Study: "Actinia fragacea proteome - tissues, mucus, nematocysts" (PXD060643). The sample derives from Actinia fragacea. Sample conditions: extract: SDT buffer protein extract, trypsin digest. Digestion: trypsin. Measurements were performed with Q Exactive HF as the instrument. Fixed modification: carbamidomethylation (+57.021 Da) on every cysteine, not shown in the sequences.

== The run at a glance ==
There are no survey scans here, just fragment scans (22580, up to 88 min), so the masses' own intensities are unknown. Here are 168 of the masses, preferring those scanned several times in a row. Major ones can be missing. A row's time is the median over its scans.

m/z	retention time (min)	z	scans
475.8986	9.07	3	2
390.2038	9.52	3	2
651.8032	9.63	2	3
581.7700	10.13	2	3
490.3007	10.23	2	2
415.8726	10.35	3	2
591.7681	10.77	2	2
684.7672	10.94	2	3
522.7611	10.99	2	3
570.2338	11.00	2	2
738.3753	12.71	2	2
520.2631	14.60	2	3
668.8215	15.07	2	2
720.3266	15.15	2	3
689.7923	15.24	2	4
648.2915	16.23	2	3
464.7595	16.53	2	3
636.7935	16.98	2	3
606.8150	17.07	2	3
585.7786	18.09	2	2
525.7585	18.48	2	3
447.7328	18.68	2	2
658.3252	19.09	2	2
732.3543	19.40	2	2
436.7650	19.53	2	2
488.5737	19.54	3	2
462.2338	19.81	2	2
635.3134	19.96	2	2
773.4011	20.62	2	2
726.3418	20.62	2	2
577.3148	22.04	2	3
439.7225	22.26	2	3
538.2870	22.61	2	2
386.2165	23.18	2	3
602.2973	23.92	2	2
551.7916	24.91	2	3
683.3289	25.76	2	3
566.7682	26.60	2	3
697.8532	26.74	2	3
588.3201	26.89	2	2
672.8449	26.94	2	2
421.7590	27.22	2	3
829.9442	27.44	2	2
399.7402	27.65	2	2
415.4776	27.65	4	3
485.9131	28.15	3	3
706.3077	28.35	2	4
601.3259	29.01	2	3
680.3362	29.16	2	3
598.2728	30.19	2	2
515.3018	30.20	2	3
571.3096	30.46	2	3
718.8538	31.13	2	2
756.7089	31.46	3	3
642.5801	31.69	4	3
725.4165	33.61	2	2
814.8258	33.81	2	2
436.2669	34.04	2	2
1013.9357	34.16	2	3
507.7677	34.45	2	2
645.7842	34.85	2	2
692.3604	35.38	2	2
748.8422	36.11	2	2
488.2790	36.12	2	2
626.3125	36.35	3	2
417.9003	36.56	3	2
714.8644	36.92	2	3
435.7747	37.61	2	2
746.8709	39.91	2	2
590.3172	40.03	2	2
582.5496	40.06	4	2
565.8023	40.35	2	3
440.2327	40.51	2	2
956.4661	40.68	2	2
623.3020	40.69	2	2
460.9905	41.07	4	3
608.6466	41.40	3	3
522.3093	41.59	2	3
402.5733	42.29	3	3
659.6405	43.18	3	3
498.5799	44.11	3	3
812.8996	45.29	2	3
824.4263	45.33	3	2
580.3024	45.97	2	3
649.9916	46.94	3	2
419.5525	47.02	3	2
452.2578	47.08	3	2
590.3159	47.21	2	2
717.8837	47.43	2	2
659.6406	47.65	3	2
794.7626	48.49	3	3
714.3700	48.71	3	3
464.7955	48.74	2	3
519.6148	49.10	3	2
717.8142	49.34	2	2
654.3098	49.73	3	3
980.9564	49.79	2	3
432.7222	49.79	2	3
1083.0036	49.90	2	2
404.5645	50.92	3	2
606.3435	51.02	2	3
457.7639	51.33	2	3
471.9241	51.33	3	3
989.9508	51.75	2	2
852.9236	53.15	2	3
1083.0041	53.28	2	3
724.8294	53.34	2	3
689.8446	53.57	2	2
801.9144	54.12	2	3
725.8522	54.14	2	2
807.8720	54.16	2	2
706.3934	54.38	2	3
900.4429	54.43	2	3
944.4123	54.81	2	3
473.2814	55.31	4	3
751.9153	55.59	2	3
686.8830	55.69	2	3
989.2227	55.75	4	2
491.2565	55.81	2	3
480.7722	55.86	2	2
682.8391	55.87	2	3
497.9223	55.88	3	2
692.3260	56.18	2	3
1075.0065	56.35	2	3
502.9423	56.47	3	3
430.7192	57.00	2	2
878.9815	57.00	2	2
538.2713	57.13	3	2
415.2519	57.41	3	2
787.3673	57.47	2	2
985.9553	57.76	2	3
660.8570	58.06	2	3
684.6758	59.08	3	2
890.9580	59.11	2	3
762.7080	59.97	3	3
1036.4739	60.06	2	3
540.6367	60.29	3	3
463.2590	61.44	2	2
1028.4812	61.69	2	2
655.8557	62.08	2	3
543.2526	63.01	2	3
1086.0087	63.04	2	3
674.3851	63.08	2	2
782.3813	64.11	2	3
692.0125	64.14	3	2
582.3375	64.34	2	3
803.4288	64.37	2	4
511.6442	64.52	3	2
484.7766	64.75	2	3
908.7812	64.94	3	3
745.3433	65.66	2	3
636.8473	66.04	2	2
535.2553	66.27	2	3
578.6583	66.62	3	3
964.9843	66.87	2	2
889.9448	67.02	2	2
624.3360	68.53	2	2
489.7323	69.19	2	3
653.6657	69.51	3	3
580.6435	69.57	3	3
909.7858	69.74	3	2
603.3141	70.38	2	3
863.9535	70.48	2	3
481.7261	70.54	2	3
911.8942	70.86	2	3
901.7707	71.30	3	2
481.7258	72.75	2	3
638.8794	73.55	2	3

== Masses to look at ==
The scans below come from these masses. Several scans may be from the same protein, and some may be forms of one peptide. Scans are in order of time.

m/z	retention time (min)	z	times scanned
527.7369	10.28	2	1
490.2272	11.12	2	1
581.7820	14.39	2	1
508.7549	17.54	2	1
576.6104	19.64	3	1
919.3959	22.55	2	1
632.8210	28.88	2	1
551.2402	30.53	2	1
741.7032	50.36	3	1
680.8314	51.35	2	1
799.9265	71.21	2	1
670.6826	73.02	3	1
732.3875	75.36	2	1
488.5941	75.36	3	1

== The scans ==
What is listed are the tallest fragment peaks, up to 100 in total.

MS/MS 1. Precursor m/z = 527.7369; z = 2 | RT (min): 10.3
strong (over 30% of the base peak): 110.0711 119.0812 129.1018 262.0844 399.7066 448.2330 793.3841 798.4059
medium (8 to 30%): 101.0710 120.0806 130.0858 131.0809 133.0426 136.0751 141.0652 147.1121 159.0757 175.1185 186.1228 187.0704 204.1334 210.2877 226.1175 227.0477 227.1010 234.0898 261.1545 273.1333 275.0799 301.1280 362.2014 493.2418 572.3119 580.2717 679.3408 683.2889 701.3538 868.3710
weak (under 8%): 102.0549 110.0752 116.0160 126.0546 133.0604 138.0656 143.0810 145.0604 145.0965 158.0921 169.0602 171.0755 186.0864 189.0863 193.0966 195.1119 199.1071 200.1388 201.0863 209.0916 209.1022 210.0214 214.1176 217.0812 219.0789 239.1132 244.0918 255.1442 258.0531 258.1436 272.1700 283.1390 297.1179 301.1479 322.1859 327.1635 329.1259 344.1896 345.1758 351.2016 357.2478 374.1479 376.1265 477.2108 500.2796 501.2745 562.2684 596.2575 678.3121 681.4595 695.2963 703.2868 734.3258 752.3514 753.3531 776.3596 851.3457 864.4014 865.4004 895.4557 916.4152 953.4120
Proposed peptides:
1) TCNVSMTNK	99%
Peak annotations: 129.10 [y1-H2O], 130.09 [y1-NH3], 133.04 [imm C(cam)], 147.11 [y1], 234.09 [a2], 261.15 [y2], 262.08 [b2], 283.14 [internal NVS-H2O], 301.15 [internal NVS], 344.19 [y3-H2O], 345.18 [y3-NH3], 362.20 [y3], 374.15 [internal CNV], 376.13 [b3], 477.21 [y8(2+)], 493.24 [y4], 562.27 [y5-H2O], 580.27 [y5], 679.34 [y6], 776.36 [y7-NH3], 793.38 [y7], 953.41 [y8]

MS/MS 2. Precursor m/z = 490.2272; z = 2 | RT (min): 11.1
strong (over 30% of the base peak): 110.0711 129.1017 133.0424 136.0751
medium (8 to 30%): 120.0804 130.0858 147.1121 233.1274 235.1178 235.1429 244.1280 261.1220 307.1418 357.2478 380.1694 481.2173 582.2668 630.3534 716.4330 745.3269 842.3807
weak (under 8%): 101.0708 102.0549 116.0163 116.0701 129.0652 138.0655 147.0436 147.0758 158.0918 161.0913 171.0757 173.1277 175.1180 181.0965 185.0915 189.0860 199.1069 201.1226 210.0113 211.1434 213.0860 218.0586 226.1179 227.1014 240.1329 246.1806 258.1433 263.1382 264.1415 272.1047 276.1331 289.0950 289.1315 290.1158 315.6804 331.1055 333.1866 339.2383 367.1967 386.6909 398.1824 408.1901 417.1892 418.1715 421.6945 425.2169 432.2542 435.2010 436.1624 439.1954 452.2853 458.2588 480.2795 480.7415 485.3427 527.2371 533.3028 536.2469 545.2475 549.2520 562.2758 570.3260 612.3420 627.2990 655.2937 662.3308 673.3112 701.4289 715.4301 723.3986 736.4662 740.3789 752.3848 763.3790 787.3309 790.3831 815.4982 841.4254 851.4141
Proposed peptides:
1) HPYFQCK	99%
Peak annotations: 101.07 [imm Q], 110.07 [imm H], 120.08 [imm F], 129.10 [y1-H2O], 130.09 [y1-NH3], 133.04 [imm C(cam)], 136.08 [imm Y], 147.11 [y1], 233.13 [internal PY-CO], 235.12 [b2], 261.12 [internal PY], 276.13 [internal FQ], 289.10 [internal QC], 289.13 [y2-H2O], 290.12 [y2-NH3], 307.14 [y2], 380.17 [b3-H2O], 398.18 [b3], 408.19 [internal PYF], 417.19 [y3-H2O], 418.17 [y3-NH3], 421.69 [y6(2+)], 435.20 [y3], 436.16 [internal FQC], 439.20 [internal YFQ], 481.22 [precursor-H2O(2+)], 527.24 [b4-H2O], 536.25 [internal PYFQ], 545.25 [b4], 582.27 [y4], 655.29 [b5-H2O], 673.31 [b5], 745.33 [y5], 842.38 [y6]

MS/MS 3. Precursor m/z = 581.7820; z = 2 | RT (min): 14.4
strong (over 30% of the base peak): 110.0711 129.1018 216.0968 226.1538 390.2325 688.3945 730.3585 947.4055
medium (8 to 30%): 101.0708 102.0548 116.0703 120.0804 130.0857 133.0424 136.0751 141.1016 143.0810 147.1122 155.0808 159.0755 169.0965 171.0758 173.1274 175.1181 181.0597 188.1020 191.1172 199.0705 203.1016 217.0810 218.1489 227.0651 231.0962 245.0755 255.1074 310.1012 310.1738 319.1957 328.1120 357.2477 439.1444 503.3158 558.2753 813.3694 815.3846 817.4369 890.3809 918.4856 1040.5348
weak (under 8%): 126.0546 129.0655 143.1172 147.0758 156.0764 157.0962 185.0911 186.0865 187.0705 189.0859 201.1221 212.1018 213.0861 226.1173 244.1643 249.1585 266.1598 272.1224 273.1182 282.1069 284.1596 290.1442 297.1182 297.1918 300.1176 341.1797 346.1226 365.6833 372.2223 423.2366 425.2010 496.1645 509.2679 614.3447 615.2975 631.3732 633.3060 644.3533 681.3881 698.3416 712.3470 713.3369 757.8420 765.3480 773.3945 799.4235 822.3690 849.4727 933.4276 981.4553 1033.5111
Proposed peptides:
1) EDTEGQIATAK	99%
Peak annotations: 101.07 [imm Q], 102.05 [a1], 129.10 [y1-H2O], 130.09 [y1-NH3], 147.11 [y1], 201.12 [y2-NH3], 217.08 [a2], 218.15 [y2], 227.07 [b2-H2O], 245.08 [b2], 319.20 [y3], 328.11 [b3-H2O], 346.12 [b3], 372.22 [y4-H2O], 390.23 [y4], 503.32 [y5], 614.34 [y6-NH3], 631.37 [y6], 688.39 [y7], 799.42 [y8-H2O], 817.44 [y8], 918.49 [y9], 1033.51 [y10]

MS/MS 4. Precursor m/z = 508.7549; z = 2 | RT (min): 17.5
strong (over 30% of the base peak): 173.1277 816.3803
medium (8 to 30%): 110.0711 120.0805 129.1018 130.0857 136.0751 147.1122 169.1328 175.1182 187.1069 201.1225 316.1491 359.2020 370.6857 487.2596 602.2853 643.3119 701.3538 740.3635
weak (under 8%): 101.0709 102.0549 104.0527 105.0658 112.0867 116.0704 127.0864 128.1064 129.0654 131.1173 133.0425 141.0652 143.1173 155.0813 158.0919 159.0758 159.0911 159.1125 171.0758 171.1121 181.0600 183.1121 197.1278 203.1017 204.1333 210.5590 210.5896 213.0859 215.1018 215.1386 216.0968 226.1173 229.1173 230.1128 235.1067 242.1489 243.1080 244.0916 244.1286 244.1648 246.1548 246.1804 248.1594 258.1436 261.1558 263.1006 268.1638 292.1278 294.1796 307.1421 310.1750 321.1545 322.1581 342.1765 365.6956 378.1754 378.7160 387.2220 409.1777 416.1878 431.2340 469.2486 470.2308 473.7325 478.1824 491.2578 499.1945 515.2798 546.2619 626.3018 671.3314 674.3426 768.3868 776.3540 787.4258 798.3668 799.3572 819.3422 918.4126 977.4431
Proposed peptides:
1) SIDVDQPSR	99%
Peak annotations: 101.07 [imm Q], 112.09 [imm R-NH3], 158.09 [y1-NH3], 173.13 [a2], 175.12 [y1], 183.11 [b2-H2O], 187.11 [internal DV-CO], 201.12 [b2], 215.10 [internal DV], 216.10 [internal DQ-CO], 226.12 [internal QP], 229.12 [internal ID], 244.09 [internal DQ], 316.15 [b3], 342.18 [y3-NH3], 359.20 [y3], 469.25 [y4-H2O], 470.23 [y4-NH3], 487.26 [y4], 602.29 [y5], 701.35 [y6], 798.37 [y7-H2O], 799.36 [y7-NH3], 816.38 [y7]

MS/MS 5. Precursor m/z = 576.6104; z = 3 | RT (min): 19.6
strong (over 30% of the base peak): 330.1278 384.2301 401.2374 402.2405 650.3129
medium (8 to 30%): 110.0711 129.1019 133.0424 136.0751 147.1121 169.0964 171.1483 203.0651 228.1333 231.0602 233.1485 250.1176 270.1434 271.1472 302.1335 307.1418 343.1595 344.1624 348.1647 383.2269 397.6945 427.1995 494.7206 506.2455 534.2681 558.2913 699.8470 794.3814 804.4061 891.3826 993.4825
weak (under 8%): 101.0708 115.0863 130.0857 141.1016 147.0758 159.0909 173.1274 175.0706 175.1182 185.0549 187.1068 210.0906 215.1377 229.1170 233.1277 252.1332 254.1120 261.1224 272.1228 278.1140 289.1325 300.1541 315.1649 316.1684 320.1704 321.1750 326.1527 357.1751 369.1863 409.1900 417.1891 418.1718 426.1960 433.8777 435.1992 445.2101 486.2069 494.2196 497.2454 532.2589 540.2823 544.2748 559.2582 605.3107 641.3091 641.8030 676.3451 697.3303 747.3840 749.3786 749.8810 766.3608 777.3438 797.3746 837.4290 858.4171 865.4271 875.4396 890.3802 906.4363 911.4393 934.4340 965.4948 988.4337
Proposed peptides:
1) DDVVPDRHPYVQCK	99%
Peak annotations: 101.07 [imm Q], 110.07 [imm H], 129.10 [y1-H2O], 130.09 [y1-NH3], 133.04 [imm C(cam)], 136.08 [imm Y], 147.11 [y1], 203.07 [a2], 231.06 [b2], 289.13 [y2-H2O], 302.13 [a3], 307.14 [y2], 330.13 [b3], 369.19 [internal PDR], 397.69 [y6(2+)], 409.19 [internal DRH], 417.19 [y3-H2O], 418.17 [y3-NH3], 435.20 [y3], 497.25 [internal HPYV], 506.25 [internal PDRH], 534.27 [y4], 544.27 [y8(2+)], 641.31 [y10-H2O(2+)], 641.80 [y10-NH3(2+)], 650.31 [y10(2+)], 697.33 [y5], 699.85 [y11(2+)], 749.38 [y12(2+)], 749.88 [y12(2+) isotope], 766.36 [internal PDRHPY], 794.38 [y6], 797.37 [b7], 906.44 [a8], 934.43 [b8]

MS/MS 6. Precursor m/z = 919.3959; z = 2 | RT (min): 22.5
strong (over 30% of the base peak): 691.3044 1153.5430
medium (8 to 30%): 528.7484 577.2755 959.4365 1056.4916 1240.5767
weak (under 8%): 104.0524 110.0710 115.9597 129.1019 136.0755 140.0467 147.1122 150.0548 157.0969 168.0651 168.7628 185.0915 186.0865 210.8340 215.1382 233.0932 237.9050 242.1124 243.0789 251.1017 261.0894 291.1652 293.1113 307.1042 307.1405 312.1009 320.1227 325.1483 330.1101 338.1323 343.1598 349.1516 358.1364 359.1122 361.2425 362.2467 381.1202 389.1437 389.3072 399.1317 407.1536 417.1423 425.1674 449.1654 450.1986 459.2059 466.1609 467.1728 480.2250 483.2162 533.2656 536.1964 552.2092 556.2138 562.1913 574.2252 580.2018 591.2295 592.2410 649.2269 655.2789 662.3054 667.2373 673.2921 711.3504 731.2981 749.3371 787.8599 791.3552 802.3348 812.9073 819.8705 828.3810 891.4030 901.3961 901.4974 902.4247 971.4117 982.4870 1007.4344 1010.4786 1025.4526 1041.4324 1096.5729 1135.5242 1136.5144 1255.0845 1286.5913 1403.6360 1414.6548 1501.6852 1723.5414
Proposed peptides:
1) EMSSYSPPPAEEQNSGK	99%
Peak annotations: 104.05 [imm M], 129.10 [y1-H2O], 136.08 [imm Y], 147.11 [y1], 157.10 [internal SP-CO], 185.09 [internal SP], 233.09 [a2], 243.08 [b2-H2O], 251.10 [internal SY], 261.09 [b2], 291.17 [y3], 320.12 [a3], 330.11 [b3-H2O], 338.13 [internal SSY], 417.14 [b4-H2O], 425.17 [internal SSYS], 480.23 [y9(2+)], 528.75 [y10(2+)], 533.27 [y5], 577.28 [y11(2+)], 580.20 [b5-H2O], 662.31 [y6], 667.24 [b6-H2O], 791.36 [y7], 959.44 [y9], 1056.49 [y10], 1135.52 [y11-H2O], 1136.51 [y11-NH3], 1153.54 [y11], 1240.58 [y12], 1403.64 [y13]

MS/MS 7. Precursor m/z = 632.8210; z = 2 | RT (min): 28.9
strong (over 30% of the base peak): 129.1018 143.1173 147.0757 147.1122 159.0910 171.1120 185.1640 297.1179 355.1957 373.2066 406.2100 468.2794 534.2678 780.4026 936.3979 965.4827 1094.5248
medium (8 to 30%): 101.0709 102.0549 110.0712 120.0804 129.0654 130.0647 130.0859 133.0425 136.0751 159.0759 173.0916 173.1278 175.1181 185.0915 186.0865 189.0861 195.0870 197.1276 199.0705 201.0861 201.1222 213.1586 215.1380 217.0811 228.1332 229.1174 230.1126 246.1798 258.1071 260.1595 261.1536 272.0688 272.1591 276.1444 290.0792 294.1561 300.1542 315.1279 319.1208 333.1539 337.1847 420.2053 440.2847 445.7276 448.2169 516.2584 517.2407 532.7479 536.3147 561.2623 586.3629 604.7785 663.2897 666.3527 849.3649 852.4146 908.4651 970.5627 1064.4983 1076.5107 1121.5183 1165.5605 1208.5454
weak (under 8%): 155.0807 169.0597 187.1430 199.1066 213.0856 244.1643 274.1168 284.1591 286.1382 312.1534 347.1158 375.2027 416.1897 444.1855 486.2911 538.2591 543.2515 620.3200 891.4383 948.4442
Proposed peptides:
1) VAEGQFVQCVK	99%
Peak annotations: 101.07 [imm Q], 102.05 [imm E], 120.08 [imm F], 129.10 [y1-H2O], 130.09 [y1-NH3], 133.04 [imm C(cam)], 143.12 [a2], 147.11 [y1], 171.11 [b2], 246.18 [y2], 258.11 [internal AEG], 272.16 [a3], 297.12 [internal EGQ-H2O], 300.15 [b3], 315.13 [internal EGQ], 333.15 [internal GQF], 375.20 [internal QFV], 406.21 [y3], 516.26 [y4-H2O], 517.24 [y4-NH3], 534.27 [y4], 780.40 [y6], 891.44 [y7-NH3], 908.47 [y7], 965.48 [y8], 1076.51 [y9-H2O], 1094.52 [y9], 1165.56 [y10]

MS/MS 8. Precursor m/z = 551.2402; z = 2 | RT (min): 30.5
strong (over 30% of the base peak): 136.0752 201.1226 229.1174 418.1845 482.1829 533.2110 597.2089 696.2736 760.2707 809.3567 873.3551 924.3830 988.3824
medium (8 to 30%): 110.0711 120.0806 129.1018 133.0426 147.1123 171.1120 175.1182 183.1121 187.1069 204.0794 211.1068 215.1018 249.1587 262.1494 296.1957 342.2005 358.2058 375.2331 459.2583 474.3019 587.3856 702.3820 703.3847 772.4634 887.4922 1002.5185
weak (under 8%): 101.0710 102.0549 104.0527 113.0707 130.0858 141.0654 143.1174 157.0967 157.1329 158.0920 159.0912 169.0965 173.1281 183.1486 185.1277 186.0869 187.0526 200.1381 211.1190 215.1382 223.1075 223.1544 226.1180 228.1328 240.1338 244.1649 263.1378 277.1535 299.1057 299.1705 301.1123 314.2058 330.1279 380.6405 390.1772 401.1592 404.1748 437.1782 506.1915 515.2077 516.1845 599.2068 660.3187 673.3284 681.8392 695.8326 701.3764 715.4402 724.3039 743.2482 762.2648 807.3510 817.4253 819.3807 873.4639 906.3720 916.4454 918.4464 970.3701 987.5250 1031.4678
Proposed peptides:
1) IDLYDCM[Oxidation]R	99%
Peak annotations: 104.05 [imm M], 133.04 [imm C(cam)], 136.08 [imm Y], 158.09 [y1-NH3], 175.12 [y1], 201.12 [a2], 211.11 [b2-H2O], 229.12 [b2], 299.11 [y4(2+)], 314.21 [a3], 342.20 [b3], 380.64 [y5(2+)], 418.18 [y3-CH4SO], 437.18 [y6(2+)], 482.18 [y3], 533.21 [y4-CH4SO], 597.21 [y4], 696.27 [y5-CH4SO], 743.25 [y5-NH3], 760.27 [y5], 809.36 [y6-CH4SO], 873.36 [y6], 924.38 [y7-CH4SO], 970.37 [y7-H2O], 988.38 [y7]

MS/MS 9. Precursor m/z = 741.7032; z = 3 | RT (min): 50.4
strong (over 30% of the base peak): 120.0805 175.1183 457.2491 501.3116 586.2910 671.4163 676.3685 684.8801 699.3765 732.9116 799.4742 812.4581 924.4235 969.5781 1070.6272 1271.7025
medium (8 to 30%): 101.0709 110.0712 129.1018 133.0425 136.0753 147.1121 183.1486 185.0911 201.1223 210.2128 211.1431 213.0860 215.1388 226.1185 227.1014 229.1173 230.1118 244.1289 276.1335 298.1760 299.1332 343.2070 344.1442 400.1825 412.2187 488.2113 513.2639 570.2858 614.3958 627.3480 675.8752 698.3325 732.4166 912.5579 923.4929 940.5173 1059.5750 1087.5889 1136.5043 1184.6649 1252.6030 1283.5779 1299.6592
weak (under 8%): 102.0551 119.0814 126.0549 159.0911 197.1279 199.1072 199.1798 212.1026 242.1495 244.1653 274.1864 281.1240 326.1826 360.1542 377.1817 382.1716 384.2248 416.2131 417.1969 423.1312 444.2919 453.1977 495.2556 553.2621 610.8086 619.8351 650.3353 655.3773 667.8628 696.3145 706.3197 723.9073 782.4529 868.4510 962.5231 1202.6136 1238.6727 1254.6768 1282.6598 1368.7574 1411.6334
Proposed peptides:
1) VEDKPEPEPDFQLLENPAR	99%
Peak annotations: 101.07 [imm Q], 102.06 [imm E], 120.08 [imm F], 175.12 [y1], 201.12 [a2], 229.12 [b2], 326.18 [y3-NH3], 343.21 [y3], 344.14 [b3], 360.15 [internal PDF], 453.20 [internal PEPE], 457.25 [y4], 488.21 [internal PDFQ], 586.29 [y5], 650.34 [y11(2+)], 698.33 [b6], 699.38 [y6], 706.32 [b12(2+)], 812.46 [y7], 923.49 [y8-NH3], 924.42 [b8], 940.52 [y8], 1087.59 [y9], 1136.50 [b10], 1202.61 [y10], 1283.58 [b11], 1299.66 [y11], 1411.63 [b12]
Probably mixed in: LPSNTGLQGIGGIVR/2 at m/z 741.43, with 211.14 [b2], 274.19 [y2], 298.18 [b3], 412.22 [b4], 444.29 [y4], 501.31 [y5], 513.26 [b5], 570.29 [b6], 614.40 [y6], 671.42 [y7], 799.47 [y8], 868.45 [b9], 912.56 [y9], 969.58 [y10], 1070.63 [y11], 1184.66 [y12], 1271.70 [y13], 1368.76 [y14]

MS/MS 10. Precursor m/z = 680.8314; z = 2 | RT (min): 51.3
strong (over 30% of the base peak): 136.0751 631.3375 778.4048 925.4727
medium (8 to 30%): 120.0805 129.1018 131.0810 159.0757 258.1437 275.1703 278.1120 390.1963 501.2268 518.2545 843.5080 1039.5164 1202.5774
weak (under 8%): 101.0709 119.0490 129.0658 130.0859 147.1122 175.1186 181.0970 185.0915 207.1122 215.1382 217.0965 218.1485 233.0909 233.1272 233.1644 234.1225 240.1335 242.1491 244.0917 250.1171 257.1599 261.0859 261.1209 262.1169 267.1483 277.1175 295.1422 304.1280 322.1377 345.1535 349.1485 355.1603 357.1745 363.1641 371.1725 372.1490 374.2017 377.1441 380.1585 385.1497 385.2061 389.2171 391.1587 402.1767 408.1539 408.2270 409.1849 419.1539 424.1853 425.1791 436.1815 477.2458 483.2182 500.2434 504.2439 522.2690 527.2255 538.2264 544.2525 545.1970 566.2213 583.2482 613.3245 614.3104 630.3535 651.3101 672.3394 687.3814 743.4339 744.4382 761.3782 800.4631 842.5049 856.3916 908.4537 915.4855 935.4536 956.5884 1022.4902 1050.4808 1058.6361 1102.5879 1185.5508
Proposed peptides:
1) SAYNFFLQDQK	99%
Peak annotations: 101.07 [imm Q], 120.08 [imm F], 129.10 [y1-H2O], 130.09 [y1-NH3], 131.08 [a2], 136.08 [imm Y], 147.11 [y1], 159.08 [b2], 234.12 [internal NF-CO], 242.15 [internal LQ], 244.09 [internal QD], 250.12 [internal YN-CO], 257.16 [y2-H2O], 258.14 [y2-NH3], 262.12 [internal NF], 267.15 [internal FF-CO], 275.17 [y2], 278.11 [internal YN], 295.14 [internal FF], 304.13 [b3-H2O], 322.14 [b3], 349.15 [internal AYN], 357.17 [internal LQD], 372.15 [internal QDQ], 389.22 [internal FLQ], 390.20 [y3], 408.23 [internal FFL], 409.18 [internal NFF], 419.15 [b4-NH3], 425.18 [internal YNF], 436.18 [b4], 500.24 [y4-H2O], 501.23 [y4-NH3], 504.24 [internal FLQD], 518.25 [y4], 522.27 [internal NFFL], 566.22 [b5-NH3], 583.25 [b5], 613.32 [y5-H2O], 614.31 [y5-NH3], 631.34 [y5], 761.38 [y6-NH3], 778.40 [y6], 908.45 [y7-NH3], 925.47 [y7], 1022.49 [y8-NH3], 1039.52 [y8], 1185.55 [y9-NH3], 1202.58 [y9]

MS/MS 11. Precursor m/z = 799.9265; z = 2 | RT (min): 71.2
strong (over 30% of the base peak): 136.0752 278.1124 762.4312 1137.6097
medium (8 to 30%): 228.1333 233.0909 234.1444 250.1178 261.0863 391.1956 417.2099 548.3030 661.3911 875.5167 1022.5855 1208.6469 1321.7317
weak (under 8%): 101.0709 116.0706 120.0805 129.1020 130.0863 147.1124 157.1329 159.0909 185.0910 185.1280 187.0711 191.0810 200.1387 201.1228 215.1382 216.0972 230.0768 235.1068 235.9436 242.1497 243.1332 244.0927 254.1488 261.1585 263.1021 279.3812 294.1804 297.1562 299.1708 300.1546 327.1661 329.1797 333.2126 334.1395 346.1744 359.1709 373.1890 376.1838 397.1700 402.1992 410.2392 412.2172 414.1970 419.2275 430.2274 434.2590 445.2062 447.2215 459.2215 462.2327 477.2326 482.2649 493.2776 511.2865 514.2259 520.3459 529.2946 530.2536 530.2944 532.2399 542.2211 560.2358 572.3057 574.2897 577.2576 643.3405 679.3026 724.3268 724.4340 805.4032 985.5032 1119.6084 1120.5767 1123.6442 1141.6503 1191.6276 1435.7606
Proposed peptides:
1) YNLADFITINTVSK	99%
Peak annotations: 120.08 [imm F], 129.10 [y1-H2O], 130.09 [y1-NH3], 136.08 [imm Y], 147.11 [y1], 157.13 [internal LA-CO], 185.13 [internal LA], 187.07 [internal AD], 200.14 [internal NL-CO], 201.12 [internal TV], 215.14 [internal IT], 216.10 [internal NT], 228.13 [internal NL], 234.14 [y2], 235.11 [internal DF-CO], 250.12 [a2], 261.09 [b2-NH3], 261.16 [internal FI], 263.10 [internal DF], 278.11 [b2], 299.17 [internal NLA], 300.15 [internal LAD], 329.18 [internal TIN], 333.21 [y3], 334.14 [internal ADF], 373.19 [b3-H2O], 376.18 [internal DFI], 391.20 [b3], 402.20 [internal NTVS], 414.20 [internal NLAD], 430.23 [internal TINT], 434.26 [y4], 445.21 [b4-NH3], 447.22 [internal LADF], 462.23 [b4], 477.23 [internal DFIT], 530.29 [y5-H2O], 548.30 [y5], 560.24 [b5-NH3], 577.26 [b5], 661.39 [y6], 724.33 [b6], 762.43 [y7], 875.52 [y8], 1022.59 [y9], 1119.61 [y10-H2O], 1120.58 [y10-NH3], 1137.61 [y10], 1191.63 [y11-NH3], 1208.65 [y11], 1321.73 [y12], 1435.76 [y13]

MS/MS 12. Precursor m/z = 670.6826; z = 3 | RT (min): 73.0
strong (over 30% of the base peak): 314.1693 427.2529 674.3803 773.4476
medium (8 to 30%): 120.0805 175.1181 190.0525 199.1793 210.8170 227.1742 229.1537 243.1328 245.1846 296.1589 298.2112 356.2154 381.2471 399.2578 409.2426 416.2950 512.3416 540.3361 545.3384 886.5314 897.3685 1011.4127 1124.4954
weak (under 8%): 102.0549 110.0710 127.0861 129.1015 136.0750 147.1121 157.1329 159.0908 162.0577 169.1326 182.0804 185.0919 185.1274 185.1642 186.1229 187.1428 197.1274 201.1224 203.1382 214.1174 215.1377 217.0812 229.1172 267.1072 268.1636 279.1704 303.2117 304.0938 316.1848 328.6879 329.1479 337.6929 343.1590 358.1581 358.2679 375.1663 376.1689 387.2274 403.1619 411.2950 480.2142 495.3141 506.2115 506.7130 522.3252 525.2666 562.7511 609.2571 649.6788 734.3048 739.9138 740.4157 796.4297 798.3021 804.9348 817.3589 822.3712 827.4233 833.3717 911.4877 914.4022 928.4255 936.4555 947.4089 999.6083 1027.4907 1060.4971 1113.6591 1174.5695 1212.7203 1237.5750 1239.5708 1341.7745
Proposed peptides:
1) [Acetyl]-M[Oxidation]NVEHEVNLLVEELKR	99%
Peak annotations: 102.05 [imm E], 110.07 [imm H], 162.06 [a1], 175.12 [y1], 190.05 [b1], 303.21 [y2], 304.09 [b2], 328.69 [y5-H2O(2+)], 337.69 [y5(2+)], 343.16 [internal NVE], 358.16 [internal VEE], 375.17 [a3], 387.23 [y6(2+)], 403.16 [b3], 416.30 [y3], 480.21 [internal NVEH], 506.21 [b8(2+)], 506.71 [b8(2+) isotope], 545.34 [y4], 562.75 [b9(2+)], 674.38 [y5], 734.30 [b6-CH4SO], 739.91 [y12(2+)], 740.42 [y12(2+) isotope], 773.45 [y6], 798.30 [b6], 833.37 [b7-CH4SO], 886.53 [y7], 897.37 [b7], 947.41 [b8-CH4SO], 999.61 [y8], 1011.41 [b8], 1060.50 [b9-CH4SO], 1113.66 [y9], 1124.50 [b9], 1212.72 [y10], 1237.58 [b10], 1341.77 [y11]

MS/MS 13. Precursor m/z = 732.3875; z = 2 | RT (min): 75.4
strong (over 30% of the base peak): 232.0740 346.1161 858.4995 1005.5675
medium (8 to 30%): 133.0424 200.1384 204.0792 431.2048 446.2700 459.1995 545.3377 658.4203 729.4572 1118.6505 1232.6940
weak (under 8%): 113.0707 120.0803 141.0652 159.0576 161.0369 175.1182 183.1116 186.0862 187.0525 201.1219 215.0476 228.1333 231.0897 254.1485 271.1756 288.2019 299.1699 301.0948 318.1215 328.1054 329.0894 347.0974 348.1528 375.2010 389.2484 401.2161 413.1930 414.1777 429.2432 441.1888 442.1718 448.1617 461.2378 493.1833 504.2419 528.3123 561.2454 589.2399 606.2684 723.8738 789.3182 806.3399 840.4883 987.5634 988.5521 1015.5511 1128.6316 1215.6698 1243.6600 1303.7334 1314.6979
Proposed peptides:
1) CANIFEALVGTLR	99%
Peak annotations: 120.08 [imm F], 133.04 [a1], 175.12 [y1], 186.09 [internal AN], 200.14 [internal NI-CO], 204.08 [a2], 228.13 [internal NI], 232.07 [b2], 271.18 [y2-NH3], 288.20 [y2], 299.17 [internal ANI], 318.12 [a3], 328.11 [b3-H2O], 329.09 [b3-NH3], 346.12 [b3], 348.15 [internal FEA], 375.20 [internal NIF], 389.25 [y3], 429.24 [y4-NH3], 431.20 [a4], 441.19 [b4-H2O], 442.17 [b4-NH3], 446.27 [y4], 459.20 [b4], 461.24 [internal IFEA], 504.24 [internal NIFE], 528.31 [y5-NH3], 545.34 [y5], 589.24 [b5-NH3], 606.27 [b5], 658.42 [y6], 723.87 [precursor-NH3(2+)], 729.46 [y7], 789.32 [b7-NH3], 806.34 [b7], 840.49 [y8-H2O], 858.50 [y8], 987.56 [y9-H2O], 1005.57 [y9], 1118.65 [y10], 1215.67 [y11-NH3], 1232.69 [y11], 1303.73 [y12]

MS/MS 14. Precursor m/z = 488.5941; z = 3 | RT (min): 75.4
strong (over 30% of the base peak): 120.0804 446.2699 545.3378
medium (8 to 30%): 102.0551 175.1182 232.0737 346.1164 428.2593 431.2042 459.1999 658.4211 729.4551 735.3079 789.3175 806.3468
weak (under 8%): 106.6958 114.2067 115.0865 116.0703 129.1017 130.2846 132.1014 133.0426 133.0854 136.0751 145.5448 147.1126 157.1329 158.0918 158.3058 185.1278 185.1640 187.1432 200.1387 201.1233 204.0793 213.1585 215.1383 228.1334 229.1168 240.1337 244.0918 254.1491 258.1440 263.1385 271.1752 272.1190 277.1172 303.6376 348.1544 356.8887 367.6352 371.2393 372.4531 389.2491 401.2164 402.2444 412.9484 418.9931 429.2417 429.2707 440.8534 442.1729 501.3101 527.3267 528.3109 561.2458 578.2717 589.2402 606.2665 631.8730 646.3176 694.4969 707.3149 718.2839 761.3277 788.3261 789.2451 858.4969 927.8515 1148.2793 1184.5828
Same neutral mass as scan 13, at another charge and at about the same time. The peaks in common include that scan's b7, y1, y3, y4, y5, y6, y7 and y8.
Proposed peptides:
1) CANIFEALVGTLR	99%
Peak annotations: 102.06 [imm E], 120.08 [imm F], 133.04 [a1], 157.13 [internal AL-CO], 158.09 [y1-NH3], 175.12 [y1], 185.13 [internal AL], 185.16 [internal LV-CO], 187.14 [internal TL-CO], 200.14 [internal NI-CO], 204.08 [a2], 213.16 [internal LV], 215.14 [internal TL], 228.13 [internal NI], 232.07 [b2], 240.13 [internal VGT-H2O], 258.14 [internal VGT], 271.18 [y2-NH3], 277.12 [internal FE], 346.12 [b3], 348.15 [internal FEA], 371.24 [y3-H2O], 389.25 [y3], 428.26 [y4-H2O], 429.24 [y4-NH3], 431.20 [a4], 442.17 [b4-NH3], 446.27 [y4], 459.20 [b4], 527.33 [y5-H2O], 528.31 [y5-NH3], 545.34 [y5], 578.27 [a5], 589.24 [b5-NH3], 606.27 [b5], 658.42 [y6], 707.31 [a6], 718.28 [b6-NH3], 729.46 [y7], 735.31 [b6], 789.32 [b7-NH3], 806.35 [b7], 858.50 [y8]

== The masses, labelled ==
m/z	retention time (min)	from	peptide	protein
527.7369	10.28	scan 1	TCNVSMTNK	Homogentisate 1,2-dioxygenase (A0A6P8IQS8)
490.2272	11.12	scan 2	HPYFQCK	Uncharacterized protein LOC116303925 (A0A6P8IT01)
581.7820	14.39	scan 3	EDTEGQIATAK	Ribose-phosphate pyrophosphokinase 4-like (A0A6P8J9A0)
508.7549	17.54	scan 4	SIDVDQPSR	Homogentisate 1,2-dioxygenase (A0A6P8IQS8)
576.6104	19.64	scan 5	DDVVPDRHPYVQCK	Uncharacterized protein LOC116303925 (A0A6P8IT01)
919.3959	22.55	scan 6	EMSSYSPPPAEEQNSGK	High mobility group protein B1-like (A0A6P8IS26)
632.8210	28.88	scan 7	VAEGQFVQCVK	Ribose-phosphate pyrophosphokinase 4-like (A0A6P8J9A0)
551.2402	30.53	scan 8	IDLYDCM[Oxidation]R	Uncharacterized protein LOC116303925 (A0A6P8IT01)
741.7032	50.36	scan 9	VEDKPEPEPDFQLLENPAR	26S proteasome non-ATPase regulatory subunit 1 (A0A6P8I2Z3)
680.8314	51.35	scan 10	SAYNFFLQDQK	High mobility group protein B1-like (A0A6P8IS26)
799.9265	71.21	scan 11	YNLADFITINTVSK	Homogentisate 1,2-dioxygenase (A0A6P8IQS8)
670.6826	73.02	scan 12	[Acetyl]-M[Oxidation]NVEHEVNLLVEELKR	Costars family protein v1g158749-like (A0A6P8I5P4)
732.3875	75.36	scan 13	CANIFEALVGTLR	Costars family protein v1g158749-like (A0A6P8I5P4)
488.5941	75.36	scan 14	CANIFEALVGTLR	Costars family protein v1g158749-like (A0A6P8I5P4)

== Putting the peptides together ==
- Scans 1, 4 and 11: 3 peptides of Homogentisate 1,2-dioxygenase (LOC116303950, A0A6P8IQS8, Actinia tenebrosa). These scans cover residues 134-142, 186-194 and 273-286 of its 435 residues.
- Scans 2, 5 and 8: 3 peptides of Uncharacterized protein LOC116303925 (LOC116303925, A0A6P8IT01, Actinia tenebrosa). These scans cover residues 45-52, 125-138 and 234-240 of its 313 residues.
- Scans 3 and 7: 2 peptides of Ribose-phosphate pyrophosphokinase 4-like (LOC116308110, A0A6P8J9A0, Actinia tenebrosa). These scans cover residues 50-60 and 135-145 of its 346 residues.
- Scans 6 and 10: 2 peptides of High mobility group protein B1-like (LOC116304372, A0A6P8IS26, Actinia tenebrosa). These scans cover residues 17-27 and 76-92 of its 196 residues.
- Scans 12, 13 and 14: 2 peptides of Costars family protein v1g158749-like (LOC116299369, A0A6P8I5P4, Actinia tenebrosa). These scans cover residues 1-16 and 39-51 of its 82 residues.